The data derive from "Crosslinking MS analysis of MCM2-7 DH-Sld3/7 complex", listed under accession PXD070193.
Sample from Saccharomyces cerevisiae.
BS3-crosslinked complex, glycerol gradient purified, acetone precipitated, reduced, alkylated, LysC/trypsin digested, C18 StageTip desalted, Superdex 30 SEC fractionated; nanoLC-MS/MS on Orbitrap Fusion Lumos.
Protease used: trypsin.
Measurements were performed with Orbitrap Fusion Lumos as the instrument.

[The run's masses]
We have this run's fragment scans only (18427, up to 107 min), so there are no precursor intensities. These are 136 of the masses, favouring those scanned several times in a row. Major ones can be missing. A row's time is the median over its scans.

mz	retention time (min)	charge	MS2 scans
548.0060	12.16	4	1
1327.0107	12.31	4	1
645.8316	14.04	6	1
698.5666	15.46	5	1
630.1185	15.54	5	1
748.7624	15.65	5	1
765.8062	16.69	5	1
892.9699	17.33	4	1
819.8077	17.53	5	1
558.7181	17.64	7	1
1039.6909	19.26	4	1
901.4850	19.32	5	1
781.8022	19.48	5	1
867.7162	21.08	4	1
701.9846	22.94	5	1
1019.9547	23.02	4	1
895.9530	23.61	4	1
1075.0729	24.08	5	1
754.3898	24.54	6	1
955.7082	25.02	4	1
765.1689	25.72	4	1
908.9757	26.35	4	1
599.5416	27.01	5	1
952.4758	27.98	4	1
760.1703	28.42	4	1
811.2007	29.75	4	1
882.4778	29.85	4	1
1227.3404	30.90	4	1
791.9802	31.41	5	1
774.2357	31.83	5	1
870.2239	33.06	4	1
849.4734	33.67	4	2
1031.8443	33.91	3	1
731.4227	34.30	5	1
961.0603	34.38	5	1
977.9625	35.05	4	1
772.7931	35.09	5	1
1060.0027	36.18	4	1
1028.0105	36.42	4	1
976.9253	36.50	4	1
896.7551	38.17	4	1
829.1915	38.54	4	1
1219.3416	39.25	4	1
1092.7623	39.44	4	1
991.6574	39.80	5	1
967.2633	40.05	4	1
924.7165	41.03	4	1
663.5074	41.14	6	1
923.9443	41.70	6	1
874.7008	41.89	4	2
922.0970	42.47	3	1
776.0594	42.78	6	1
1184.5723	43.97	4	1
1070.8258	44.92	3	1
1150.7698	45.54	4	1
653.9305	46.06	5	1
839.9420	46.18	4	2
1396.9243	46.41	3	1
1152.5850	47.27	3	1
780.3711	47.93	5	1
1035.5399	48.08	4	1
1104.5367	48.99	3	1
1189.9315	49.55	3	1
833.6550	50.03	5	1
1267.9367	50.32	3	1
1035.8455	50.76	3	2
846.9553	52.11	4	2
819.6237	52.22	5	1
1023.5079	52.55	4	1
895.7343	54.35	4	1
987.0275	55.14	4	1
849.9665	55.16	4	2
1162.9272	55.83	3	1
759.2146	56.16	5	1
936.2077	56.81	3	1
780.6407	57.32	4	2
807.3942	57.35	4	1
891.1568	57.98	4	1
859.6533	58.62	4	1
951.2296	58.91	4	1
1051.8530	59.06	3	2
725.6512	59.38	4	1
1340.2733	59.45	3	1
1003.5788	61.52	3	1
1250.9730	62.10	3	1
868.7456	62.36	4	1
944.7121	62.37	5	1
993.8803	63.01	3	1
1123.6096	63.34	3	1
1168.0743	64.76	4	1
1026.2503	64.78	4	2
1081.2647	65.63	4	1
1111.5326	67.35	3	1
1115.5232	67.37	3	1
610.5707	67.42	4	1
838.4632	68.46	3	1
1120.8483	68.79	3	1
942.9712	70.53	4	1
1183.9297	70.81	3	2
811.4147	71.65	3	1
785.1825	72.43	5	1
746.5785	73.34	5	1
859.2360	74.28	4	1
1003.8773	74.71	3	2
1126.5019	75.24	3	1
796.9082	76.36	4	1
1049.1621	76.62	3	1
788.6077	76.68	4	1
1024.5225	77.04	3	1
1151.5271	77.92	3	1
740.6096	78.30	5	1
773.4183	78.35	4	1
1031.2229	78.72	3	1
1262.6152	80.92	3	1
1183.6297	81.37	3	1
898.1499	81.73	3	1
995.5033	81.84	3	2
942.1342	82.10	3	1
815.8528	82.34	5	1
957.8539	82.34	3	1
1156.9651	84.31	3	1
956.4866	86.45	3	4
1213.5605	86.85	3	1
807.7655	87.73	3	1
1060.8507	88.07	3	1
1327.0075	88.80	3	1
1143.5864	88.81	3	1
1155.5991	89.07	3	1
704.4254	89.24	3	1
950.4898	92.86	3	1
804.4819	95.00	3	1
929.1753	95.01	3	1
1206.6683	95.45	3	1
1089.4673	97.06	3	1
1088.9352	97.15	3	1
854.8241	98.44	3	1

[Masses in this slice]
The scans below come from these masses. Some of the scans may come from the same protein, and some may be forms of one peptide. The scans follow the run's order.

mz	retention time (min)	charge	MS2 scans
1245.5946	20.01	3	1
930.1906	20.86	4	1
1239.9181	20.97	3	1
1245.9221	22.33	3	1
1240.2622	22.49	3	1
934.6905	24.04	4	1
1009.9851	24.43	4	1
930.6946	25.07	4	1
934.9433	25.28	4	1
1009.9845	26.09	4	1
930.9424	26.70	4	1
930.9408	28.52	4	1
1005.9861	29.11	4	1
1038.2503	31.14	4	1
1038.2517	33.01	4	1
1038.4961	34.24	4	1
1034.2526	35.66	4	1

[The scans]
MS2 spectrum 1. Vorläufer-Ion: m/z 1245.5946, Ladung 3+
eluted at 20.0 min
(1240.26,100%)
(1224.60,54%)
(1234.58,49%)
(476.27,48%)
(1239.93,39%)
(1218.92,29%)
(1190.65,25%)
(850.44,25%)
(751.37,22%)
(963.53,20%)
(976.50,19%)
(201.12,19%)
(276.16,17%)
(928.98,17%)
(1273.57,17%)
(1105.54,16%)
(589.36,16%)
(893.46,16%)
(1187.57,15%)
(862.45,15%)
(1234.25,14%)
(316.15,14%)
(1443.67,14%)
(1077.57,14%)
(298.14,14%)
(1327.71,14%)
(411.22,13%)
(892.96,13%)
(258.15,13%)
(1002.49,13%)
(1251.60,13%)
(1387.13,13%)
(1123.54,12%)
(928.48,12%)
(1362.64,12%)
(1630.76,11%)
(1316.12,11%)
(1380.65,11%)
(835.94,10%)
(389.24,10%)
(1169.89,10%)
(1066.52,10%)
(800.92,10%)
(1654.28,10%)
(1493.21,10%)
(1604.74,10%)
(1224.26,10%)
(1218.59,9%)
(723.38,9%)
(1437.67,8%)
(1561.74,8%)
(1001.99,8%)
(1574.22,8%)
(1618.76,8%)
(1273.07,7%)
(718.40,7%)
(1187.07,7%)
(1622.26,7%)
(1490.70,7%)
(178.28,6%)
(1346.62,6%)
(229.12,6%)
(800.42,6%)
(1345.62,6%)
Fragment annotation:
m/z 276.16: y2 +EK
m/z 389.24: y3 +I
m/z 476.27: y4 +S
m/z 589.36: y5 +I
m/z 718.40: y6 +E
m/z 862.45: y8 +GS
m/z 976.50: y9 +N
m/z 1105.54: y10 +E
m/z 1234.58: y11 +E
m/z 1362.64: y12 +Q
m/z 1490.70: y13 +Q
m/z 1604.74: y14 +N
m/z 1273.07: y23²⁺
m/z 229.12: b2 +DI
m/z 316.15: b3 +S
m/z 751.37: b7
m/z 850.44: b8 +V
m/z 963.53: b9 +I
m/z 1077.57: b10 +N
m/z 1190.65: b11 +I
m/z 1327.71: b12 +H
m/z 800.42: b15²⁺ +TGN
m/z 835.94: b16²⁺ +A
m/z 892.96: b17²⁺ +N
m/z 928.48: b18²⁺ +A
m/z 1001.99: b19²⁺ +M(+15.99)
m/z 1187.07: b22²⁺ +QNQ
m/z 258.15: y2-H2O
m/z 1345.62: y12-NH3
m/z 298.14: b3-H2O
m/z 411.22: b4-H2O
m/z 201.12: a2
m/z 723.38: a7
m/z 1224.26: parent-CH4SO³⁺
m/z 1239.93: parent-NH3³⁺
m/z 800.92: b15²⁺ isotope
m/z 893.46: b17²⁺ isotope
m/z 928.98: b18²⁺ isotope
m/z 1002.49: b19²⁺ isotope
m/z 1187.57: b22²⁺ isotope
m/z 1240.26: parent-NH3³⁺ isotope
m/z 1273.57: y23²⁺ isotope
m/z 1346.62: y12-NH3 isotope
Best match: DISIANHVINIHTGNANAM(+15.99)QNQQEENGSEISIEK
Chance of being right: 99%

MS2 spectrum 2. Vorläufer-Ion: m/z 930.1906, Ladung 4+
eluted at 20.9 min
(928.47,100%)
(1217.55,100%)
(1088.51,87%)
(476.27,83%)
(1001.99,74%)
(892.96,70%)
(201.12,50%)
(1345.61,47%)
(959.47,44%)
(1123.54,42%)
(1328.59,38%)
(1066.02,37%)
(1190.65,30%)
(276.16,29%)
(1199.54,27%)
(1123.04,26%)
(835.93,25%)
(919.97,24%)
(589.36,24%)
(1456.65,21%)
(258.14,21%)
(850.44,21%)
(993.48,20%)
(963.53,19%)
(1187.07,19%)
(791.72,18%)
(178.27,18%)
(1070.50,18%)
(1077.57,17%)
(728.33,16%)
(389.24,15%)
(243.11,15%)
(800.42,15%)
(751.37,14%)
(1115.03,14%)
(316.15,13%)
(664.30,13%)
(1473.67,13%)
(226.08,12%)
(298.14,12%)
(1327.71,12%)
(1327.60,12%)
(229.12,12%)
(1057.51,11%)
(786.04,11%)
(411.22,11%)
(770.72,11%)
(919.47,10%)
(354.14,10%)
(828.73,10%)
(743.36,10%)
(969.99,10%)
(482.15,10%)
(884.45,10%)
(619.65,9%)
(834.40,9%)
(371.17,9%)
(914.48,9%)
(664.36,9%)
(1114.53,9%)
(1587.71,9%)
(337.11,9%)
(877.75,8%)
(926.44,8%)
Compared with scan 1, this peptide measures about 17.03 Da lighter. Recurring here: scan 1's b17²⁺, b18²⁺, b19²⁺, b22²⁺, y2, y3, y4 and y5. Moved by the same mass: scan 1's y9 to 959.47, y10 to 1088.51, y11 to 1217.55, y12 to 1345.61, y13 to 1473.67.
Fragment annotation:
m/z 276.16: y2 +EK
m/z 389.24: y3 +I
m/z 476.27: y4 +S
m/z 589.36: y5 +I
m/z 959.47: y9
m/z 1088.51: y10 +E
m/z 1217.55: y11 +E
m/z 1345.61: y12 +Q
m/z 1473.67: y13 +Q
m/z 1587.71: y14 +N
m/z 229.12: b2 +DI
m/z 316.15: b3 +S
m/z 751.37: b7
m/z 850.44: b8 +V
m/z 963.53: b9 +I
m/z 1077.57: b10 +N
m/z 1190.65: b11 +I
m/z 1327.71: b12 +H
m/z 664.36: b12²⁺
m/z 800.42: b15²⁺ +TGN
m/z 835.93: b16²⁺ +A
m/z 892.96: b17²⁺ +N
m/z 928.47: b18²⁺ +A
m/z 1001.99: b19²⁺ +M(+15.99)
m/z 1066.02: b20²⁺ +Q
m/z 1123.04: b21²⁺ +N
m/z 1187.07: b22²⁺ +Q
m/z 791.72: b22³⁺
m/z 834.40: b23³⁺ +Q
m/z 258.14: y2-H2O
m/z 1070.50: y10-H2O
m/z 1199.54: y11-H2O
m/z 1327.60: y12-H2O
m/z 1328.59: y12-NH3
m/z 664.30: y12-H2O²⁺
m/z 1456.65: y13-NH3
m/z 728.33: y13-H2O²⁺
m/z 298.14: b3-H2O
m/z 411.22: b4-H2O
m/z 884.45: b17-NH3²⁺
m/z 919.47: b18-H2O²⁺
m/z 919.97: b18-NH3²⁺
m/z 993.48: b19-NH3²⁺
m/z 1057.51: b20-NH3²⁺
m/z 1114.53: b21-NH3²⁺
m/z 201.12: a2
m/z 243.11: int. QN
m/z 371.17: int. QNQ
m/z 1115.03: b21-NH3²⁺ isotope
m/z 1123.54: b21²⁺ isotope
Best match: DISIANHVINIHTGNANAM(+15.99)QNQQEEN(-17.03)GSEISIEK
Chance of being right: 70%

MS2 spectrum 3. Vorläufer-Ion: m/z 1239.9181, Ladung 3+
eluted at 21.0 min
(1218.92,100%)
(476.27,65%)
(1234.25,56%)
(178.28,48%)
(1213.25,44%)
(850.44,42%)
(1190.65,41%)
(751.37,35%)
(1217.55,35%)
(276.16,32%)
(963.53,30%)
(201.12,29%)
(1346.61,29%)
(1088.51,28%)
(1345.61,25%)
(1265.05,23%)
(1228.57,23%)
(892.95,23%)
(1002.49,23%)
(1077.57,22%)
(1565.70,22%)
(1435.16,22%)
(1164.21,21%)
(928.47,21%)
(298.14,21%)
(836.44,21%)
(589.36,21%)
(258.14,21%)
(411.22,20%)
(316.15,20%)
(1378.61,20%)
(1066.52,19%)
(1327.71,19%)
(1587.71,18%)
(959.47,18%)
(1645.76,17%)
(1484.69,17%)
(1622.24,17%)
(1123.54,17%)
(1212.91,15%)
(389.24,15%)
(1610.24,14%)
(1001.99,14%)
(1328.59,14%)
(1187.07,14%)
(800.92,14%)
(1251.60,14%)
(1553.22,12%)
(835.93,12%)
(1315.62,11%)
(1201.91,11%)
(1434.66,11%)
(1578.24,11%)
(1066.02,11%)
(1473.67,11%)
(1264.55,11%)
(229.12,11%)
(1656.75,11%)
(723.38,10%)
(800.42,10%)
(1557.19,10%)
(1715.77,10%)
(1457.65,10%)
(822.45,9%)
Relative to scan 1, this peptide measures about 17.03 Da lighter. Recurring here: scan 1's b17²⁺, b18²⁺, b19²⁺, b22²⁺, y2, y3, y4 and y5. Moved by the same mass: that scan's y9 to 959.47, y10 to 1088.51, y11 to 1217.55, y12 to 1345.61, y13 to 1473.67.
Fragment annotation:
m/z 276.16: y2 +EK
m/z 389.24: y3 +I
m/z 476.27: y4 +S
m/z 589.36: y5 +I
m/z 959.47: y9
m/z 1088.51: y10 +E
m/z 1217.55: y11 +E
m/z 1345.61: y12 +Q
m/z 1473.67: y13 +Q
m/z 1587.71: y14 +N
m/z 1715.77: y15 +Q
m/z 1264.55: y23²⁺
m/z 1434.66: y26²⁺ +INI
m/z 229.12: b2 +DI
m/z 316.15: b3 +S
m/z 751.37: b7
m/z 850.44: b8 +V
m/z 963.53: b9 +I
m/z 1077.57: b10 +N
m/z 1190.65: b11 +I
m/z 1327.71: b12 +H
m/z 800.42: b15²⁺ +TGN
m/z 835.93: b16²⁺ +A
m/z 892.95: b17²⁺ +N
m/z 928.47: b18²⁺ +A
m/z 1001.99: b19²⁺ +M(+15.99)
m/z 1066.02: b20²⁺ +Q
m/z 1187.07: b22²⁺ +NQ
m/z 1315.62: b24²⁺ +QE
m/z 258.14: y2-H2O
m/z 1328.59: y12-NH3
m/z 298.14: b3-H2O
m/z 411.22: b4-H2O
m/z 1656.75: b31-NH3²⁺
m/z 201.12: a2
m/z 723.38: a7
m/z 822.45: a8
m/z 1234.25: parent-NH3³⁺
m/z 800.92: b15²⁺ isotope
m/z 836.44: b16²⁺ isotope
m/z 1002.49: b19²⁺ isotope
m/z 1066.52: b20²⁺ isotope
m/z 1265.05: y23²⁺ isotope
m/z 1346.61: y12 isotope
m/z 1435.16: y26²⁺ isotope
Best match: DISIANHVINIHTGNANAM(+15.99)QNQQEEN(-17.03)GSEISIEK
Chance of being right: 70%

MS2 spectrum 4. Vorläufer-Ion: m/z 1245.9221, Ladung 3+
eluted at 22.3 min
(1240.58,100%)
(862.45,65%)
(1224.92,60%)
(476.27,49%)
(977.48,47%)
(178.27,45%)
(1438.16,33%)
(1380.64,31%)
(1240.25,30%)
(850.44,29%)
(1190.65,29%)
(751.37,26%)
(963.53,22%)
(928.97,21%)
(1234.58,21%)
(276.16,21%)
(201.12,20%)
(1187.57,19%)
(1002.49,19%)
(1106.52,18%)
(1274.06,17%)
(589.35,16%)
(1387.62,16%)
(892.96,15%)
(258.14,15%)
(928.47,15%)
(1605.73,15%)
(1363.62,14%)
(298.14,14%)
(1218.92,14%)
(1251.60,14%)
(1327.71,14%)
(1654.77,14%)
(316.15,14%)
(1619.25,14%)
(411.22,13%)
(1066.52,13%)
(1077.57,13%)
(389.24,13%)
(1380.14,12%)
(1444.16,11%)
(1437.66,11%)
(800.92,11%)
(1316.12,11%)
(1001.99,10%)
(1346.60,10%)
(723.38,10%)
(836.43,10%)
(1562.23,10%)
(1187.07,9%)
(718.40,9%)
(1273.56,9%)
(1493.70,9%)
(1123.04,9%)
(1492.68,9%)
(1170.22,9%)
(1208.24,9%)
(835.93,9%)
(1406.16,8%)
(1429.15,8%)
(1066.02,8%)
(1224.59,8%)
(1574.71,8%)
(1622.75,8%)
Compared with scan 1, this peptide measures about 0.98 Da heavier. Recurring here: that scan's b19²⁺, b22²⁺, y2, y3, y4, y5, y6 and y8. Moved by the same mass, divided by the ion's charge: scan 1's y9 to 977.48, y10 to 1106.52, y12 to 1363.62, y14 to 1605.73, y23²⁺ to 1273.56.
Fragment annotation:
m/z 276.16: y2 +EK
m/z 389.24: y3 +I
m/z 476.27: y4 +S
m/z 589.35: y5 +I
m/z 718.40: y6 +E
m/z 862.45: y8 +GS
m/z 977.48: y9 +N(+0.98)
m/z 1106.52: y10 +E
m/z 1363.62: y12 +QE
m/z 1605.73: y14 +NQ
m/z 1273.56: y23²⁺
m/z 316.15: b3 +DIS
m/z 751.37: b7
m/z 850.44: b8 +V
m/z 963.53: b9 +I
m/z 1077.57: b10 +N
m/z 1190.65: b11 +I
m/z 1327.71: b12 +H
m/z 835.93: b16²⁺
m/z 892.96: b17²⁺ +N
m/z 928.47: b18²⁺ +A
m/z 1001.99: b19²⁺ +M(+15.99)
m/z 1066.02: b20²⁺ +Q
m/z 1123.04: b21²⁺ +N
m/z 1187.07: b22²⁺ +Q
m/z 1380.14: b25²⁺ +QEE
m/z 1437.66: b26²⁺ +N(+0.98)
m/z 258.14: y2-H2O
m/z 1346.60: y12-NH3
m/z 298.14: b3-H2O
m/z 411.22: b4-H2O
m/z 1429.15: b26-NH3²⁺
m/z 201.12: a2
m/z 723.38: a7
m/z 1224.59: parent-CH4SO³⁺
m/z 1240.25: parent-NH3³⁺
m/z 836.43: b16²⁺ isotope
m/z 928.97: b18²⁺ isotope
m/z 1002.49: b19²⁺ isotope
m/z 1066.52: b20²⁺ isotope
m/z 1187.57: b22²⁺ isotope
m/z 1240.58: parent-NH3³⁺ isotope
m/z 1274.06: y23²⁺ isotope
m/z 1380.64: b25²⁺ isotope
m/z 1438.16: b26²⁺ isotope
Best match: DISIANHVINIHTGNANAM(+15.99)QNQQEEN(+0.98)GSEISIEK
Chance of being right: 98%

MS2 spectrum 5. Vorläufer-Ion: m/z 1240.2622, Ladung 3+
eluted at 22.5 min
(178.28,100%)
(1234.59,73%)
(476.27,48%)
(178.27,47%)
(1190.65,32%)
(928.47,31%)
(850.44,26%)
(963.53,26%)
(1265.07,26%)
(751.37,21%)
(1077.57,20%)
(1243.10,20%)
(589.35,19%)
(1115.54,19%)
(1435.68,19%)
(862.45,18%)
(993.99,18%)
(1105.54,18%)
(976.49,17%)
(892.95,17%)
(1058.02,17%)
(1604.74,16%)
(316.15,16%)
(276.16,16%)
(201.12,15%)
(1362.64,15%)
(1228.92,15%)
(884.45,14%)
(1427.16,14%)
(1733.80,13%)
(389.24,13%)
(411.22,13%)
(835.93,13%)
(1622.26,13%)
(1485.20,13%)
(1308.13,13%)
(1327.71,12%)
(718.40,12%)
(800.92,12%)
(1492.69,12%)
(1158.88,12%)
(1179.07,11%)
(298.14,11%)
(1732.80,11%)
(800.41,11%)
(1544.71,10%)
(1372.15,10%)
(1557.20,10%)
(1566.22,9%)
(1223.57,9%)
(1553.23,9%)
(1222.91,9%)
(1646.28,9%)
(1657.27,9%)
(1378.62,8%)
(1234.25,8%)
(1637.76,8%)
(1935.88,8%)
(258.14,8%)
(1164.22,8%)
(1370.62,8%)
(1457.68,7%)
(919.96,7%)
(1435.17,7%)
Relative to scan 1, the neutral mass is about 16.00 Da lighter. Recurring here: scan 1's y5, y6, y8, y9, y10, y11, y12 and y14. Shifted by that mass, divided by the ion's charge: scan 1's b19²⁺ to 993.99, b22²⁺ to 1179.07, y23²⁺ to 1265.07.
Fragment annotation:
m/z 276.16: y2 +EK
m/z 389.24: y3 +I
m/z 476.27: y4 +S
m/z 589.35: y5 +I
m/z 718.40: y6 +E
m/z 862.45: y8 +GS
m/z 976.49: y9 +N
m/z 1105.54: y10 +E
m/z 1234.59: y11 +E
m/z 1362.64: y12 +Q
m/z 1604.74: y14 +NQ
m/z 1732.80: y15 +Q
m/z 1265.07: y23²⁺
m/z 1378.62: y25²⁺ +NI
m/z 1435.17: y26²⁺ +I
m/z 1553.23: y28²⁺ +HV
m/z 1164.22: y32³⁺
m/z 316.15: b3 +DIS
m/z 751.37: b7
m/z 850.44: b8 +V
m/z 963.53: b9 +I
m/z 1077.57: b10 +N
m/z 1190.65: b11 +I
m/z 1327.71: b12 +H
m/z 800.41: b15²⁺ +TGN
m/z 835.93: b16²⁺ +A
m/z 892.95: b17²⁺ +N
m/z 928.47: b18²⁺ +A
m/z 993.99: b19²⁺ +M
m/z 1058.02: b20²⁺ +Q
m/z 1179.07: b22²⁺ +NQ
m/z 1243.10: b23²⁺ +Q
m/z 1372.15: b25²⁺ +EE
m/z 1457.68: b27²⁺ +NG
m/z 1622.26: b30²⁺ +SEI
m/z 258.14: y2-H2O
m/z 1544.71: y28-NH3²⁺
m/z 298.14: b3-H2O
m/z 411.22: b4-H2O
m/z 884.45: b17-NH3²⁺
m/z 919.96: b18-NH3²⁺
m/z 1492.69: b28-NH3²⁺
m/z 1557.20: b29-NH3²⁺
m/z 1657.27: b31-NH3²⁺
m/z 201.12: a2
m/z 1234.25: parent-H2O³⁺
m/z 800.92: b15²⁺ isotope
m/z 1435.68: y26²⁺ isotope
m/z 1733.80: y15 isotope
Best match: DISIANHVINIHTGNANAMQNQQEENGSEISIEK
Chance of being right: 99%

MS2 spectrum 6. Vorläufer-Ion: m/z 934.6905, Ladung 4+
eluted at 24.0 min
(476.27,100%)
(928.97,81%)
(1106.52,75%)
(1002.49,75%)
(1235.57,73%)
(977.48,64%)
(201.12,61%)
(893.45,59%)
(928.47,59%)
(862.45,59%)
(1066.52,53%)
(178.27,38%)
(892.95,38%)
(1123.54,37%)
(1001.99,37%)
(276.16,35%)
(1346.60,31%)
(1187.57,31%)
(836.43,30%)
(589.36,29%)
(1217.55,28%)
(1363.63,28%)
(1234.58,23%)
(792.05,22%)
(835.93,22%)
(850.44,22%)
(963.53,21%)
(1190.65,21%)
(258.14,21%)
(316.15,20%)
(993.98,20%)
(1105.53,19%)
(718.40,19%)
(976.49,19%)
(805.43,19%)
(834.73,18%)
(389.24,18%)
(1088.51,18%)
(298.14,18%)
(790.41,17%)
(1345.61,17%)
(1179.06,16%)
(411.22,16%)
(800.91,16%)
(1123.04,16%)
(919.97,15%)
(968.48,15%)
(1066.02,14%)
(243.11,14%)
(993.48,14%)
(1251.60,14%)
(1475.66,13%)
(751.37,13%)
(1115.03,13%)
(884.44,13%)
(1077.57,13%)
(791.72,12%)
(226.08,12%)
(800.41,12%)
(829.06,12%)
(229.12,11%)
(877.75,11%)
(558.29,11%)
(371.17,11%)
Same neutral mass as scan 4, in a different charge state, but 2 min later. The peaks in common include that scan's y3, y4, y5, y6, y8, y9, y10 and y12.
Fragment annotation:
m/z 276.16: y2 +EK
m/z 389.24: y3 +I
m/z 476.27: y4 +S
m/z 589.36: y5 +I
m/z 718.40: y6 +E
m/z 805.43: y7 +S
m/z 862.45: y8 +G
m/z 977.48: y9 +N(+0.98)
m/z 1106.52: y10 +E
m/z 1235.57: y11 +E
m/z 1363.63: y12 +Q
m/z 229.12: b2 +DI
m/z 316.15: b3 +S
m/z 751.37: b7
m/z 850.44: b8 +V
m/z 963.53: b9 +I
m/z 1077.57: b10 +N
m/z 1190.65: b11 +I
m/z 800.41: b15²⁺
m/z 835.93: b16²⁺ +A
m/z 892.95: b17²⁺ +N
m/z 928.47: b18²⁺ +A
m/z 1001.99: b19²⁺ +M(+15.99)
m/z 1066.02: b20²⁺ +Q
m/z 1123.04: b21²⁺ +N
m/z 791.72: b22³⁺ +Q
m/z 258.14: y2-H2O
m/z 1088.51: y10-H2O
m/z 1217.55: y11-H2O
m/z 1345.61: y12-H2O
m/z 1346.60: y12-NH3
m/z 298.14: b3-H2O
m/z 411.22: b4-H2O
m/z 884.44: b17-NH3²⁺
m/z 919.97: b18-NH3²⁺
m/z 993.48: b19-NH3²⁺
m/z 201.12: a2
m/z 243.11: int. QN
m/z 371.17: int. QNQ
m/z 792.05: b22³⁺ isotope
m/z 800.91: b15²⁺ isotope
m/z 836.43: b16²⁺ isotope
m/z 893.45: b17²⁺ isotope
m/z 928.97: b18²⁺ isotope
m/z 993.98: b19-NH3²⁺ isotope
m/z 1002.49: b19²⁺ isotope
m/z 1123.54: b21²⁺ isotope
Best match: DISIANHVINIHTGNANAM(+15.99)QNQQEEN(+0.98)GSEISIEK
Chance of being right: 95%

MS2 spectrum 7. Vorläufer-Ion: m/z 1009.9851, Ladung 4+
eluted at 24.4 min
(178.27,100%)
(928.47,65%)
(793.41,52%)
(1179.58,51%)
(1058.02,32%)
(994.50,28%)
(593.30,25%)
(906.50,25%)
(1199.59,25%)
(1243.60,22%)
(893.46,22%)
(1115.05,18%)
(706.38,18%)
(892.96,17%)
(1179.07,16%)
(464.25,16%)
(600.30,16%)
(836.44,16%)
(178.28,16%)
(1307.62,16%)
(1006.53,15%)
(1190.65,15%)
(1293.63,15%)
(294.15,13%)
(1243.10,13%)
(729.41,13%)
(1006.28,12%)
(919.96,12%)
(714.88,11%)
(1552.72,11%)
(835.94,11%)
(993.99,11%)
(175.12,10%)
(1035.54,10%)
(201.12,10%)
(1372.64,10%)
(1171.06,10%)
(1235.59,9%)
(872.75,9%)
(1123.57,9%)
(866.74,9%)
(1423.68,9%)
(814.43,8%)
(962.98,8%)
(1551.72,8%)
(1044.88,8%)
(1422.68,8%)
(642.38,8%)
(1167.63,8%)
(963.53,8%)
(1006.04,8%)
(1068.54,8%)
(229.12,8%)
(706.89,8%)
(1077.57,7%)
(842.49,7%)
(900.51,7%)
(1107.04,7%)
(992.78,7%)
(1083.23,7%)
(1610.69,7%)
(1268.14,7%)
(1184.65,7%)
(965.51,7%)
Fragment annotation:
m/z 294.15: y2 +M(+15.99)K
m/z 464.25: y3 +K(+42.01)
m/z 593.30: y4 +E
m/z 706.38: y5 +I
m/z 793.41: y6 +S
m/z 906.50: y7 +I
m/z 1035.54: y8 +E
m/z 1293.63: y11 +NGS
m/z 1422.68: y12 +E
m/z 1551.72: y13 +E
m/z 229.12: b2 +DI
m/z 963.53: b9
m/z 1077.57: b10 +N
m/z 1190.65: b11 +I
m/z 714.88: b13²⁺ +HT
m/z 835.94: b16²⁺ +GNA
m/z 892.96: b17²⁺ +N
m/z 928.47: b18²⁺ +A
m/z 993.99: b19²⁺ +M
m/z 1058.02: b20²⁺ +Q
m/z 1115.05: b21²⁺ +N
m/z 1179.07: b22²⁺ +Q
m/z 1243.10: b23²⁺ +Q
m/z 1307.62: b24²⁺ +E
m/z 642.38: y5-CH4SO
m/z 729.41: y6-CH4SO
m/z 842.49: y7-CH4SO
m/z 919.96: b18-NH3²⁺
m/z 201.12: a2
m/z 836.44: b16²⁺ isotope
m/z 893.46: b17²⁺ isotope
m/z 994.50: b19²⁺ isotope
m/z 1179.58: b22²⁺ isotope
m/z 1243.60: b23²⁺ isotope
m/z 1423.68: y12 isotope
m/z 1552.72: y13 isotope
Best match: DISIANHVINIHTGNANAMQNQQEENGSEISIEK(+42.01)M(+15.99)K with an M+1 precursor
Chance of being right: 98%

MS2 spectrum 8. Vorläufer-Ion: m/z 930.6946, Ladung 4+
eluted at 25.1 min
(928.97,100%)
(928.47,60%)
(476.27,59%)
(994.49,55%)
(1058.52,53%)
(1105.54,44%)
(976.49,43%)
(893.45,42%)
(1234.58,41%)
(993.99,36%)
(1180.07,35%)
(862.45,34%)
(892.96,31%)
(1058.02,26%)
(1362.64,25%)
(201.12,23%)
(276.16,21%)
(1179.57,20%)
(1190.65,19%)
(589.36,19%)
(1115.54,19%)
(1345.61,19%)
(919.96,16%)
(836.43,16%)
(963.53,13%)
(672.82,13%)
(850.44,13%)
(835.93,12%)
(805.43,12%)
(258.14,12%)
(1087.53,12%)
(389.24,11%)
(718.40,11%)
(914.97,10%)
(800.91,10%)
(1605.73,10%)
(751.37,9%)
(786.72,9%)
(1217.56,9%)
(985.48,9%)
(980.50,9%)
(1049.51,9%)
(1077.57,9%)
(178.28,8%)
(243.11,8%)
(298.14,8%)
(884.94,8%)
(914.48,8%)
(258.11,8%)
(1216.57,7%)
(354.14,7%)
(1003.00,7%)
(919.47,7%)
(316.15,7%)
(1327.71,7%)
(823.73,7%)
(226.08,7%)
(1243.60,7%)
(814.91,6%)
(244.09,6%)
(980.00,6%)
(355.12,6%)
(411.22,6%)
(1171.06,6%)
Against scan 5, this peptide measures about 0.98 Da heavier. Shared peaks include that scan's y4, y5, y6, y8, y9, y10, y11 and y12. Moved by the same mass, divided by the ion's charge: scan 5's b22²⁺ to 1179.57, b23²⁺ to 1243.60, y14 to 1605.73.
Fragment annotation:
m/z 276.16: y2 +EK
m/z 389.24: y3 +I
m/z 476.27: y4 +S
m/z 589.36: y5 +I
m/z 718.40: y6 +E
m/z 805.43: y7 +S
m/z 862.45: y8 +G
m/z 976.49: y9 +N
m/z 1105.54: y10 +E
m/z 1234.58: y11 +E
m/z 1362.64: y12 +Q
m/z 1605.73: y14 +N(+0.98)Q
m/z 316.15: b3 +DIS
m/z 751.37: b7
m/z 850.44: b8 +V
m/z 963.53: b9 +I
m/z 1077.57: b10 +N
m/z 1190.65: b11 +I
m/z 1327.71: b12 +H
m/z 835.93: b16²⁺
m/z 892.96: b17²⁺ +N
m/z 928.47: b18²⁺ +A
m/z 993.99: b19²⁺ +M
m/z 1058.02: b20²⁺ +Q
m/z 1115.54: b21²⁺ +N(+0.98)
m/z 1179.57: b22²⁺ +Q
m/z 786.72: b22³⁺
m/z 1243.60: b23²⁺ +Q
m/z 258.14: y2-H2O
m/z 1087.53: y10-H2O
m/z 1216.57: y11-H2O
m/z 1217.56: y11-NH3
m/z 1345.61: y12-NH3
m/z 672.82: y12-H2O²⁺
m/z 298.14: b3-H2O
m/z 411.22: b4-H2O
m/z 919.47: b18-H2O²⁺
m/z 919.96: b18-NH3²⁺
m/z 985.48: b19-NH3²⁺
m/z 1049.51: b20-NH3²⁺
m/z 1171.06: b22-NH3²⁺
m/z 201.12: a2
m/z 243.11: int. GNA
m/z 244.09: int. QN(+0.98)
m/z 258.11: int. QE
m/z 836.43: b16²⁺ isotope
m/z 893.45: b17²⁺ isotope
m/z 928.97: b18²⁺ isotope
m/z 994.49: b19²⁺ isotope
m/z 1058.52: b20²⁺ isotope
m/z 1180.07: b22²⁺ isotope
Best match: DISIANHVINIHTGNANAMQN(+0.98)QQEENGSEISIEK
Chance of being right: 80%
Competing matches: DISIANHVINIHTGNANAMQ(+0.98)NQQEENGSEISIEK, probability 10%; DISIANHVINIHTGN(+0.98)ANAMQNQQEENGSEISIEK, probability 5%
These differ only in where the modification sits.

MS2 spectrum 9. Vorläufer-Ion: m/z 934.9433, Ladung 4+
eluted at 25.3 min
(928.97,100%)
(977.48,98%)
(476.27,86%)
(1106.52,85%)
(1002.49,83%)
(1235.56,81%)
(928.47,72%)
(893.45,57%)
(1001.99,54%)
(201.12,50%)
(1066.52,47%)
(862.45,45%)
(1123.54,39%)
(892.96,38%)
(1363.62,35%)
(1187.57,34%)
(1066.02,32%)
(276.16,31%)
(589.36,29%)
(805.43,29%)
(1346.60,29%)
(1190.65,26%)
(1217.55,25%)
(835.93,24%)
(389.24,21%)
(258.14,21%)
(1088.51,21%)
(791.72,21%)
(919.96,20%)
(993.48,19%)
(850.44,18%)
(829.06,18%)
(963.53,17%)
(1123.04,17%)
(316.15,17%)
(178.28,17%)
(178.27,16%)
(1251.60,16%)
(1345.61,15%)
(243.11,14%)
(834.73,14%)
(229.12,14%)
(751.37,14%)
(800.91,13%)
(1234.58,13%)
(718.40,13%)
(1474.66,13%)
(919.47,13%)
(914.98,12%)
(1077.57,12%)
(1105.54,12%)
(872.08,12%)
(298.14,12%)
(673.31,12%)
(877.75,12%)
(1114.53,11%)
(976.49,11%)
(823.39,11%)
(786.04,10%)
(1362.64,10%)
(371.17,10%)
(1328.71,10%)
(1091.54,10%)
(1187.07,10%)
Fragment annotation:
m/z 276.16: y2 +EK
m/z 389.24: y3 +I
m/z 476.27: y4 +S
m/z 589.36: y5 +I
m/z 718.40: y6 +E
m/z 805.43: y7 +S
m/z 862.45: y8 +G
m/z 977.48: y9 +N(+0.98)
m/z 1106.52: y10 +E
m/z 1235.56: y11 +E
m/z 1363.62: y12 +Q
m/z 229.12: b2 +DI
m/z 316.15: b3 +S
m/z 751.37: b7
m/z 850.44: b8 +V
m/z 963.53: b9 +I
m/z 1077.57: b10 +N
m/z 1190.65: b11 +I
m/z 835.93: b16²⁺
m/z 892.96: b17²⁺ +N
m/z 928.47: b18²⁺ +A
m/z 1001.99: b19²⁺ +M(+15.99)
m/z 1066.02: b20²⁺ +Q
m/z 1123.04: b21²⁺ +N
m/z 1187.07: b22²⁺ +Q
m/z 791.72: b22³⁺
m/z 258.14: y2-H2O
m/z 1088.51: y10-H2O
m/z 1217.55: y11-H2O
m/z 1345.61: y12-H2O
m/z 1346.60: y12-NH3
m/z 673.31: y12-H2O²⁺
m/z 1474.66: y13-NH3
m/z 298.14: b3-H2O
m/z 919.47: b18-H2O²⁺
m/z 919.96: b18-NH3²⁺
m/z 993.48: b19-NH3²⁺
m/z 1114.53: b21-NH3²⁺
m/z 201.12: a2
m/z 243.11: int. QN
m/z 371.17: int. QNQ
m/z 893.45: b17²⁺ isotope
m/z 928.97: b18²⁺ isotope
m/z 1002.49: b19²⁺ isotope
m/z 1066.52: b20²⁺ isotope
m/z 1123.54: b21²⁺ isotope
m/z 1187.57: b22²⁺ isotope
Best match: DISIANHVINIHTGNANAM(+15.99)QNQQEEN(+0.98)GSEISIEK with an M+1 precursor
Chance of being right: 85%

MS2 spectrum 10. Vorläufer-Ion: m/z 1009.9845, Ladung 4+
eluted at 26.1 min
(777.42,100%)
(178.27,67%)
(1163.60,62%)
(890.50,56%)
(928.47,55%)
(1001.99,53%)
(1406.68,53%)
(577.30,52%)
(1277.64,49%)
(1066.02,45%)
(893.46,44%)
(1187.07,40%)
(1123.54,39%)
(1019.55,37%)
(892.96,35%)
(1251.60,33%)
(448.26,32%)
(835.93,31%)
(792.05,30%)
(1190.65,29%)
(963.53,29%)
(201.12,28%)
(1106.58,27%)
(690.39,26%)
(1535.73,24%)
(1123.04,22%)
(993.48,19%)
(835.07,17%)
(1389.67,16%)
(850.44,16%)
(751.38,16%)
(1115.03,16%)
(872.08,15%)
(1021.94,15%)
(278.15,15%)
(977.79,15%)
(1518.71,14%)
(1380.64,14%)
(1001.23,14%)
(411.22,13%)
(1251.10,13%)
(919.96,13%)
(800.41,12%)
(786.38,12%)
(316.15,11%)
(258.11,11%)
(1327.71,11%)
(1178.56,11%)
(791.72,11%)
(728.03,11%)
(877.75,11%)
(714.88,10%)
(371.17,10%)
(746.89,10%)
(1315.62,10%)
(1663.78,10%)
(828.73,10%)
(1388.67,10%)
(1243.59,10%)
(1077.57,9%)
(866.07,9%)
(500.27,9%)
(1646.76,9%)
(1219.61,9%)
Fragment annotation:
m/z 278.15: y2 +MK
m/z 448.26: y3 +K(+42.01)
m/z 577.30: y4 +E
m/z 690.39: y5 +I
m/z 777.42: y6 +S
m/z 890.50: y7 +I
m/z 1019.55: y8 +E
m/z 1106.58: y9 +S
m/z 1163.60: y10 +G
m/z 1277.64: y11 +N
m/z 1406.68: y12 +E
m/z 1535.73: y13 +E
m/z 1663.78: y14 +Q
m/z 316.15: b3 +DIS
m/z 500.27: b5 +IA
m/z 751.38: b7 +NH
m/z 850.44: b8 +V
m/z 963.53: b9 +I
m/z 1077.57: b10 +N
m/z 1190.65: b11 +I
m/z 1327.71: b12 +H
m/z 714.88: b13²⁺ +T
m/z 800.41: b15²⁺ +GN
m/z 835.93: b16²⁺ +A
m/z 892.96: b17²⁺ +N
m/z 928.47: b18²⁺ +A
m/z 1001.99: b19²⁺ +M(+15.99)
m/z 1066.02: b20²⁺ +Q
m/z 1123.04: b21²⁺ +N
m/z 1187.07: b22²⁺ +Q
m/z 791.72: b22³⁺
m/z 1251.10: b23²⁺ +Q
m/z 1315.62: b24²⁺ +E
m/z 1388.67: y12-H2O
m/z 1389.67: y12-NH3
m/z 1518.71: y13-NH3
m/z 1646.76: y14-NH3
m/z 411.22: b4-H2O
m/z 919.96: b18-NH3²⁺
m/z 993.48: b19-NH3²⁺
m/z 1178.56: b22-NH3²⁺
m/z 201.12: a2
m/z 258.11: int. QE
m/z 371.17: int. QNQ
m/z 792.05: b22³⁺ isotope
m/z 893.46: b17²⁺ isotope
m/z 1123.54: b21²⁺ isotope
m/z 1251.60: b23²⁺ isotope
Best match: DISIANHVINIHTGNANAM(+15.99)QNQQEENGSEISIEK(+42.01)MK with an M+1 precursor
Chance of being right: 99%

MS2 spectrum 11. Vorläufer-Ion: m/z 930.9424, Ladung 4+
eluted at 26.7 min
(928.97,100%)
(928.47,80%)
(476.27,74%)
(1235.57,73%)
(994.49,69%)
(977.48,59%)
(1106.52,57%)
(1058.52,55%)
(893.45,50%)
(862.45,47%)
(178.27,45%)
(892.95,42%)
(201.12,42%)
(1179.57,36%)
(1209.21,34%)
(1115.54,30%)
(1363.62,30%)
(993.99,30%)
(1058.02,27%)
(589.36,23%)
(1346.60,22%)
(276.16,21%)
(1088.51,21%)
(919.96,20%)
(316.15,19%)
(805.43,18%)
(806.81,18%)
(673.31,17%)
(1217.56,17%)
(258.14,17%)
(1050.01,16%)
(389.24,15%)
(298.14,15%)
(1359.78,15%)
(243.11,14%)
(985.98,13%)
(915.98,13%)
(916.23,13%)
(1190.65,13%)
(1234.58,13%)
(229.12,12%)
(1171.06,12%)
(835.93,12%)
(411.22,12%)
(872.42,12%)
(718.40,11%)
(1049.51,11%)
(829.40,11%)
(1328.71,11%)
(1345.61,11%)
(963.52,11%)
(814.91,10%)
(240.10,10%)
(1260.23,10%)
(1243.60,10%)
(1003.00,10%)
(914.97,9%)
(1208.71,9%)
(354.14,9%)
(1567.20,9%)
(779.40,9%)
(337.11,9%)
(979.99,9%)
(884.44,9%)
Relative to scan 5, this peptide measures about 1.98 Da heavier. Recurring here: scan 5's b19²⁺, b20²⁺, y2, y3, y4, y5, y6 and y8.
Fragment annotation:
m/z 276.16: y2 +EK
m/z 389.24: y3 +I
m/z 476.27: y4 +S
m/z 589.36: y5 +I
m/z 718.40: y6 +E
m/z 805.43: y7 +S
m/z 862.45: y8 +G
m/z 977.48: y9 +N(+0.98)
m/z 1106.52: y10 +E
m/z 1235.57: y11 +E
m/z 1363.62: y12 +Q
m/z 229.12: b2 +DI
m/z 316.15: b3 +S
m/z 963.52: b9
m/z 1190.65: b11 +NI
m/z 835.93: b16²⁺
m/z 892.95: b17²⁺ +N
m/z 928.47: b18²⁺ +A
m/z 993.99: b19²⁺ +M
m/z 1058.02: b20²⁺ +Q
m/z 1115.54: b21²⁺ +N(+0.98)
m/z 1179.57: b22²⁺ +Q
m/z 1243.60: b23²⁺ +Q
m/z 829.40: b23³⁺
m/z 872.42: b24³⁺ +E
m/z 258.14: y2-H2O
m/z 1088.51: y10-H2O
m/z 1217.56: y11-H2O
m/z 1345.61: y12-H2O
m/z 1346.60: y12-NH3
m/z 673.31: y12-H2O²⁺
m/z 298.14: b3-H2O
m/z 411.22: b4-H2O
m/z 884.44: b17-NH3²⁺
m/z 919.96: b18-NH3²⁺
m/z 1049.51: b20-NH3²⁺
m/z 1171.06: b22-NH3²⁺
m/z 1234.58: b23-H2O²⁺
m/z 201.12: a2
m/z 243.11: int. GNA
m/z 893.45: b17²⁺ isotope
m/z 928.97: b18²⁺ isotope
m/z 994.49: b19²⁺ isotope
m/z 1050.01: b20-NH3²⁺ isotope
m/z 1058.52: b20²⁺ isotope
Best match: DISIANHVINIHTGNANAMQN(+0.98)QQEEN(+0.98)GSEISIEK
Chance of being right: 50%
Competing matches: DISIANHVINIHTGNANAMQ(+0.98)NQQEEN(+0.98)GSEISIEK, probability 30%; DISIANHVINIHTGNAN(+0.98)AMQNQQEEN(+0.98)GSEISIEK, probability 10%
These differ only in where the modification sits.

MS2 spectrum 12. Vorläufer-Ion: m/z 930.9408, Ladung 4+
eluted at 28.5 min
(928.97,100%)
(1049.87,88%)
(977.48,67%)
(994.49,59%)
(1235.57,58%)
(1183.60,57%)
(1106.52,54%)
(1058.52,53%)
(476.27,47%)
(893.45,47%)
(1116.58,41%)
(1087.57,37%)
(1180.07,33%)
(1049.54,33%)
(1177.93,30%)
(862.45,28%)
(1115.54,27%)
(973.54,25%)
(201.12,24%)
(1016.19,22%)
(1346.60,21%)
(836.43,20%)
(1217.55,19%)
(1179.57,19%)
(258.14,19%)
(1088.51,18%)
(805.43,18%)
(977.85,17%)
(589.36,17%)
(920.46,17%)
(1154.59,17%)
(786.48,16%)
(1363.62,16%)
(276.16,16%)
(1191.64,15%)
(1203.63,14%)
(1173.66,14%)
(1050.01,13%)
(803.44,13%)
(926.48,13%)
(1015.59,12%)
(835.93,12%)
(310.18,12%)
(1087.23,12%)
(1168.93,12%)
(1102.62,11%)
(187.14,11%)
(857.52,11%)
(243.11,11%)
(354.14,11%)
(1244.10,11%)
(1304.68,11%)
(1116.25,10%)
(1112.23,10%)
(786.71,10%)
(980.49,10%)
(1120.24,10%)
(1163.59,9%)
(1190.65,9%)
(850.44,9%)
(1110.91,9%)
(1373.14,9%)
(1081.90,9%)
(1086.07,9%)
Fragment annotation:
m/z 276.16: y2 +EK
m/z 476.27: y4 +SI
m/z 589.36: y5 +I
m/z 805.43: y7 +SE
m/z 862.45: y8 +G
m/z 977.48: y9 +N(+0.98)
m/z 1106.52: y10 +E
m/z 1235.57: y11 +E
m/z 1363.62: y12 +Q
m/z 850.44: b8
m/z 1191.64: b11 +IN(+0.98)I
m/z 836.43: b16²⁺
m/z 893.45: b17²⁺ +N
m/z 928.97: b18²⁺ +A
m/z 994.49: b19²⁺ +M
m/z 1058.52: b20²⁺ +Q
m/z 1115.54: b21²⁺ +N
m/z 1179.57: b22²⁺ +Q
m/z 786.71: b22³⁺
m/z 258.14: y2-H2O
m/z 1088.51: y10-H2O
m/z 1217.55: y11-H2O
m/z 1346.60: y12-NH3
m/z 920.46: b18-NH3²⁺
m/z 1050.01: b20-NH3²⁺
m/z 201.12: a2
m/z 243.11: int. QN
m/z 1180.07: b22²⁺ isotope
Best match: DISIANHVIN(+0.98)IHTGNANAMQNQQEEN(+0.98)GSEISIEK
Chance of being right: 45%
Competing matches: DISIANHVINIHTGNAN(+0.98)AMQNQQEEN(+0.98)GSEISIEK, probability 25%; DISIANHVINIHTGN(+0.98)ANAMQNQQEEN(+0.98)GSEISIEK, probability 20%
These differ only in where the modification sits.

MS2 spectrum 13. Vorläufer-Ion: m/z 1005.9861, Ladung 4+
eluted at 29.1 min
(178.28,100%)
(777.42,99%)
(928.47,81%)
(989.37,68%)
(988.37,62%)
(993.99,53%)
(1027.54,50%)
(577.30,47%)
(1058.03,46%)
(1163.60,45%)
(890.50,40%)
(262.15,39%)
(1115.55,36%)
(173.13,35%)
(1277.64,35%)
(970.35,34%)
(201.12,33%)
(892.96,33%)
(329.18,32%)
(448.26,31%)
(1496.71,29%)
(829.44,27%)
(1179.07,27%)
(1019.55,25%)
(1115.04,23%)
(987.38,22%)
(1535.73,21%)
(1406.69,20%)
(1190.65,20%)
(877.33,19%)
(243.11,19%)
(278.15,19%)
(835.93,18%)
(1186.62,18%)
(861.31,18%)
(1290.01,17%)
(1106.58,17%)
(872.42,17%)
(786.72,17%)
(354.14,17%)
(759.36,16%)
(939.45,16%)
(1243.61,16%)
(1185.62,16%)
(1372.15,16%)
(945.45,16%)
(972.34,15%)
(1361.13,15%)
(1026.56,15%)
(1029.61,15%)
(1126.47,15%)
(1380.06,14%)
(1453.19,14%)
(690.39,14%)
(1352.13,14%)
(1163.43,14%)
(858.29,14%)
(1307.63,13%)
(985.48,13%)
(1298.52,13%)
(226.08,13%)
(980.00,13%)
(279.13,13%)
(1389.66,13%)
Fragment annotation:
m/z 278.15: y2 +MK
m/z 448.26: y3 +K(+42.01)
m/z 577.30: y4 +E
m/z 690.39: y5 +I
m/z 777.42: y6 +S
m/z 890.50: y7 +I
m/z 1019.55: y8 +E
m/z 1106.58: y9 +S
m/z 1163.60: y10 +G
m/z 1277.64: y11 +N
m/z 1406.69: y12 +E
m/z 1535.73: y13 +E
m/z 1190.65: b11
m/z 835.93: b16²⁺
m/z 892.96: b17²⁺ +N
m/z 928.47: b18²⁺ +A
m/z 993.99: b19²⁺ +M
m/z 1058.03: b20²⁺ +Q
m/z 1115.04: b21²⁺ +N
m/z 1179.07: b22²⁺ +Q
m/z 1307.63: b24²⁺ +QE
m/z 1372.15: b25²⁺ +E
m/z 1389.66: y12-NH3
m/z 759.36: y13-H2O²⁺
m/z 985.48: b19-NH3²⁺
m/z 201.12: a2
m/z 243.11: int. QN
m/z 1115.55: b21²⁺ isotope
Best match: DISIANHVINIHTGNANAMQNQQEENGSEISIEK(+42.01)MK with an M+1 precursor
Chance of being right: 95%

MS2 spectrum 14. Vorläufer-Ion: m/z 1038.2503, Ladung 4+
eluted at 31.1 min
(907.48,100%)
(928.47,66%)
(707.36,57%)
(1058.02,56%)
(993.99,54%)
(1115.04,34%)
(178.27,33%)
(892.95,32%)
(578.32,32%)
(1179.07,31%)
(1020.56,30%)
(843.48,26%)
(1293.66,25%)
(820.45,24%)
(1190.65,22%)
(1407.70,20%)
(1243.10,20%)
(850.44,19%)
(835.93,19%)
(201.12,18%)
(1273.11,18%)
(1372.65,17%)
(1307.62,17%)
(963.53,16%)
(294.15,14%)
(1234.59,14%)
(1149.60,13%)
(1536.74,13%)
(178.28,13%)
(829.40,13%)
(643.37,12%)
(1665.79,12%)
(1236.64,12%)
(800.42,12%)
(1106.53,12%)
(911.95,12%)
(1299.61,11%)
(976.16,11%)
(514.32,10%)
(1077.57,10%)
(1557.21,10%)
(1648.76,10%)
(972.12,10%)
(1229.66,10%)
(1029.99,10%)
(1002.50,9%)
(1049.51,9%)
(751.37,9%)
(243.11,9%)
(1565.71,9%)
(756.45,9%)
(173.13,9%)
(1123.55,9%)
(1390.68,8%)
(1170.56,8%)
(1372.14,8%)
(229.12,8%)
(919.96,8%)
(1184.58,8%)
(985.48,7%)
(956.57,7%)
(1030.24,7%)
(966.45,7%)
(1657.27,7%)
Against scan 1, the neutral mass is about 415.21 Da heavier. Recurring here: scan 1's b8, b9, b10, b11, b15²⁺, b16²⁺, b17²⁺ and b18²⁺.
Fragment annotation:
m/z 229.12: b2 +DI
m/z 751.37: b7
m/z 850.44: b8 +V
m/z 963.53: b9 +I
m/z 1077.57: b10 +N
m/z 1190.65: b11 +I
m/z 800.42: b15²⁺
m/z 835.93: b16²⁺ +A
m/z 892.95: b17²⁺ +N
m/z 928.47: b18²⁺ +A
m/z 993.99: b19²⁺ +M
m/z 1058.02: b20²⁺ +Q
m/z 1115.04: b21²⁺ +N
m/z 1179.07: b22²⁺ +Q
m/z 1243.10: b23²⁺ +Q
m/z 1307.62: b24²⁺ +E
m/z 1372.14: b25²⁺ +E
m/z 972.12: b27³⁺ +NG
m/z 1565.71: b29²⁺ +SE
m/z 919.96: b18-NH3²⁺
m/z 985.48: b19-NH3²⁺
m/z 1049.51: b20-NH3²⁺
m/z 1106.53: b21-NH3²⁺
m/z 1170.56: b22-NH3²⁺
m/z 1234.59: b23-NH3²⁺
m/z 1557.21: b29-NH3²⁺
m/z 1657.27: b31-NH3²⁺
m/z 201.12: a2
m/z 243.11: int. QN
m/z 1372.65: b25²⁺ isotope
Best match: DISIANHVINIHTGNANAMQNQQEENGSEISIEKM(+15.99)KR
Chance of being right: 90%

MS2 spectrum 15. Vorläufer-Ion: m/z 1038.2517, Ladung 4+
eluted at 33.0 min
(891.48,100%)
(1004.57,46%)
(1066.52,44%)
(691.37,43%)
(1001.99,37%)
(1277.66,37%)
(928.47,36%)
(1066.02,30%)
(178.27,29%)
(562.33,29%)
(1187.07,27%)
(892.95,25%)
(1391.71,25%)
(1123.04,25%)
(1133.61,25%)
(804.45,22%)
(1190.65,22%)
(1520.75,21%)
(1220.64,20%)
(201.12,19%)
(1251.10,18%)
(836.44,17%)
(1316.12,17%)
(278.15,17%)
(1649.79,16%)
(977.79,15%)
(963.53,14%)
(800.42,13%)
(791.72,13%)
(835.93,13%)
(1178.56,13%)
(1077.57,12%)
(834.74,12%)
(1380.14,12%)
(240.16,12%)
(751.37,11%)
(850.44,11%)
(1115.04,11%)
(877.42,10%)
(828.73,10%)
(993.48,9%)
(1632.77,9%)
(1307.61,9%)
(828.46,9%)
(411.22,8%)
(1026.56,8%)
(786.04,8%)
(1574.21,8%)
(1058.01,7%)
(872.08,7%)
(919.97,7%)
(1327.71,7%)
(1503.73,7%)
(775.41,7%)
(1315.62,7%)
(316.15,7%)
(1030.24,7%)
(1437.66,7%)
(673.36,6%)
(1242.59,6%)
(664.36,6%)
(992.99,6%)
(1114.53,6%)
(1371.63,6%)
Same precursor as scan 14, but 2 min later. A modification may sit on another residue here, which would move the fragments between the two sites. The peaks in common include scan 14's b8, b9, b10, b11, b15²⁺, b16²⁺, b17²⁺ and b18²⁺.
Fragment annotation:
m/z 316.15: b3 +DIS
m/z 751.37: b7
m/z 850.44: b8 +V
m/z 963.53: b9 +I
m/z 1077.57: b10 +N
m/z 1190.65: b11 +I
m/z 1327.71: b12 +H
m/z 664.36: b12²⁺
m/z 800.42: b15²⁺ +TGN
m/z 835.93: b16²⁺ +A
m/z 892.95: b17²⁺ +N
m/z 928.47: b18²⁺ +A
m/z 1001.99: b19²⁺ +M(+15.99)
m/z 1066.02: b20²⁺ +Q
m/z 1123.04: b21²⁺ +N
m/z 1187.07: b22²⁺ +Q
m/z 791.72: b22³⁺
m/z 1251.10: b23²⁺ +Q
m/z 1315.62: b24²⁺ +E
m/z 877.42: b24³⁺
m/z 1380.14: b25²⁺ +E
m/z 411.22: b4-H2O
m/z 919.97: b18-NH3²⁺
m/z 992.99: b19-H2O²⁺
m/z 993.48: b19-NH3²⁺
m/z 1114.53: b21-NH3²⁺
m/z 1178.56: b22-NH3²⁺
m/z 1242.59: b23-NH3²⁺
m/z 1371.63: b25-NH3²⁺
m/z 201.12: a2
m/z 836.44: b16²⁺ isotope
m/z 1066.52: b20²⁺ isotope
m/z 1115.04: b21-NH3²⁺ isotope
m/z 1316.12: b24²⁺ isotope
Best match: DISIANHVINIHTGNANAM(+15.99)QNQQEENGSEISIEKMKR
Chance of being right: 99%

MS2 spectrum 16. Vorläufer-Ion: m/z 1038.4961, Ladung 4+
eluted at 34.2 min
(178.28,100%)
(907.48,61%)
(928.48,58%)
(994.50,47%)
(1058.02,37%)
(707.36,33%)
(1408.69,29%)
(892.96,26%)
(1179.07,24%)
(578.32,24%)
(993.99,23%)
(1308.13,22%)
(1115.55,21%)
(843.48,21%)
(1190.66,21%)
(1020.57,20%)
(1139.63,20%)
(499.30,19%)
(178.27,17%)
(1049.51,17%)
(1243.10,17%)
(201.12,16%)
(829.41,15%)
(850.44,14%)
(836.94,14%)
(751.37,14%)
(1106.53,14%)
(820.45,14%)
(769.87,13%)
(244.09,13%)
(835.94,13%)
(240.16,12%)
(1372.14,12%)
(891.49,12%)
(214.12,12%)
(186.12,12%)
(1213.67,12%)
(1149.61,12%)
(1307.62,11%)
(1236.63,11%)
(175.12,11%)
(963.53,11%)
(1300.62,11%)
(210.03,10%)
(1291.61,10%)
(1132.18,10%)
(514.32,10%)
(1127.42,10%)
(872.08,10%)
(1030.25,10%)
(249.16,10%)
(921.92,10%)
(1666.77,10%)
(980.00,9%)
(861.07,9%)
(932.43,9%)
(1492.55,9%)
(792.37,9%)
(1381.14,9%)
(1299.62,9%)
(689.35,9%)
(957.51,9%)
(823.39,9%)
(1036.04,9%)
Relative to scan 15, the neutral mass is about 0.98 Da heavier. The peaks in common include scan 15's b7, b8, b9, b11, b16²⁺, b17²⁺ and b18²⁺.
Fragment annotation:
m/z 175.12: y1 +R
m/z 1408.69: y12
m/z 1666.77: y14 +EE
m/z 751.37: b7
m/z 850.44: b8 +V
m/z 963.53: b9 +I
m/z 1190.66: b11 +NI
m/z 835.94: b16²⁺
m/z 892.96: b17²⁺ +N
m/z 928.48: b18²⁺ +A
m/z 993.99: b19²⁺ +M
m/z 1058.02: b20²⁺ +Q
m/z 1179.07: b22²⁺ +NQ
m/z 1243.10: b23²⁺ +Q
m/z 1307.62: b24²⁺ +E
m/z 872.08: b24³⁺
m/z 1372.14: b25²⁺ +E
m/z 1049.51: b20-NH3²⁺
m/z 1106.53: b21-NH3²⁺
m/z 201.12: a2
m/z 994.50: b19²⁺ isotope
m/z 1308.13: b24²⁺ isotope
Best match: DISIANHVINIHTGNANAMQNQQEEN(+0.98)GSEISIEKM(+15.99)KR
Chance of being right: 85%

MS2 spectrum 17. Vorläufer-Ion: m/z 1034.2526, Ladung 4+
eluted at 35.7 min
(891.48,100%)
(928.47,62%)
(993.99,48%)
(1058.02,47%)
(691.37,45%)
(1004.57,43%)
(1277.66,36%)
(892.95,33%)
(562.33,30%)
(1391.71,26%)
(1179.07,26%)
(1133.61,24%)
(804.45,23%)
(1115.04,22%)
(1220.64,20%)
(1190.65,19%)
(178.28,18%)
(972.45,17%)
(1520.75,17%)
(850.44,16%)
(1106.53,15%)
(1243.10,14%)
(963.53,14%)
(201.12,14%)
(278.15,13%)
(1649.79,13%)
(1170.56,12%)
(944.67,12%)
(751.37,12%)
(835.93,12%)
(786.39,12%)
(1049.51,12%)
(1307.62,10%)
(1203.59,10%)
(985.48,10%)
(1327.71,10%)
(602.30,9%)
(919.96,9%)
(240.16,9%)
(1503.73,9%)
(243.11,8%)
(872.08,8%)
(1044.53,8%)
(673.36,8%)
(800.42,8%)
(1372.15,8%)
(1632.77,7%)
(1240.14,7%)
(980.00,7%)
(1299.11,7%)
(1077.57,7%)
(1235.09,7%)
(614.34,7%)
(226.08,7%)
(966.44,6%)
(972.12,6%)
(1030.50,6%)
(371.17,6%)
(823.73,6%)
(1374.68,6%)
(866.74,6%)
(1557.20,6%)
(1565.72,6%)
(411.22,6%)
Relative to scan 14, the neutral mass is about 15.99 Da lighter. Shared peaks include that scan's b20²⁺, b21²⁺, b22²⁺, b23²⁺, b24²⁺, b25²⁺, b27³⁺ and b29²⁺.
Fragment annotation:
m/z 751.37: b7
m/z 850.44: b8 +V
m/z 963.53: b9 +I
m/z 1077.57: b10 +N
m/z 1190.65: b11 +I
m/z 1327.71: b12 +H
m/z 800.42: b15²⁺ +TGN
m/z 835.93: b16²⁺ +A
m/z 892.95: b17²⁺ +N
m/z 928.47: b18²⁺ +A
m/z 993.99: b19²⁺ +M
m/z 1058.02: b20²⁺ +Q
m/z 1115.04: b21²⁺ +N
m/z 1179.07: b22²⁺ +Q
m/z 786.39: b22³⁺
m/z 1243.10: b23²⁺ +Q
m/z 1307.62: b24²⁺ +E
m/z 872.08: b24³⁺
m/z 1372.15: b25²⁺ +E
m/z 972.12: b27³⁺ +NG
m/z 1565.72: b29²⁺ +SE
m/z 411.22: b4-H2O
m/z 919.96: b18-NH3²⁺
m/z 985.48: b19-NH3²⁺
m/z 1049.51: b20-NH3²⁺
m/z 1106.53: b21-NH3²⁺
m/z 1170.56: b22-NH3²⁺
m/z 1299.11: b24-NH3²⁺
m/z 1557.20: b29-NH3²⁺
m/z 201.12: a2
m/z 243.11: int. QN
m/z 371.17: int. QNQ
m/z 972.45: b27³⁺ isotope
Best match: DISIANHVINIHTGNANAMQNQQEENGSEISIEKMKR
Chance of being right: 99%

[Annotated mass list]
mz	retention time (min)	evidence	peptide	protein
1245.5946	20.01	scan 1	DISIANHVINIHTGNANAM(+15.99)QNQQEENGSEISIEK	MCM5
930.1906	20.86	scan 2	DISIANHVINIHTGNANAM(+15.99)QNQQEEN(-17.03)GSEISIEK (uncertain)	MCM5, if the peptide is right
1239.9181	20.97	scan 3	DISIANHVINIHTGNANAM(+15.99)QNQQEEN(-17.03)GSEISIEK (uncertain)	MCM5, if the peptide is right
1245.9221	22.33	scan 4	DISIANHVINIHTGNANAM(+15.99)QNQQEEN(+0.98)GSEISIEK	MCM5
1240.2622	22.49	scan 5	DISIANHVINIHTGNANAMQNQQEENGSEISIEK	MCM5
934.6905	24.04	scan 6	DISIANHVINIHTGNANAM(+15.99)QNQQEEN(+0.98)GSEISIEK	MCM5
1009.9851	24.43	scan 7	DISIANHVINIHTGNANAMQNQQEENGSEISIEK(+42.01)M(+15.99)K with an M+1 precursor	MCM5
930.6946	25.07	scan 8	DISIANHVINIHTGNANAMQN(+0.98)QQEENGSEISIEK (site uncertain)	MCM5
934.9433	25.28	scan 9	DISIANHVINIHTGNANAM(+15.99)QNQQEEN(+0.98)GSEISIEK with an M+1 precursor	MCM5
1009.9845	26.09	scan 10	DISIANHVINIHTGNANAM(+15.99)QNQQEENGSEISIEK(+42.01)MK with an M+1 precursor	MCM5
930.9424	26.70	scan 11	DISIANHVINIHTGNANAMQN(+0.98)QQEEN(+0.98)GSEISIEK (site uncertain)	MCM5
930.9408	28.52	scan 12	DISIANHVIN(+0.98)IHTGNANAMQNQQEEN(+0.98)GSEISIEK (site uncertain)	MCM5
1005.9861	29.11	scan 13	DISIANHVINIHTGNANAMQNQQEENGSEISIEK(+42.01)MK with an M+1 precursor	MCM5
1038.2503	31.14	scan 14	DISIANHVINIHTGNANAMQNQQEENGSEISIEKM(+15.99)KR	MCM5
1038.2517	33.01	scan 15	DISIANHVINIHTGNANAM(+15.99)QNQQEENGSEISIEKMKR	MCM5
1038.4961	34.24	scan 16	DISIANHVINIHTGNANAMQNQQEEN(+0.98)GSEISIEKM(+15.99)KR	MCM5
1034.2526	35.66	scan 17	DISIANHVINIHTGNANAMQNQQEENGSEISIEKMKR	MCM5

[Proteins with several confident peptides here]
- Scans 1, 4, 5, 6, 7, 8, 9, 10, 11, 12, 13, 14, 15, 16 and 17: 3 peptides of Minichromosome maintenance protein 5 (MCM5, P29496). These scans cover residues 565-601 of its 775 residues. Scans 2 and 3 may belong here too.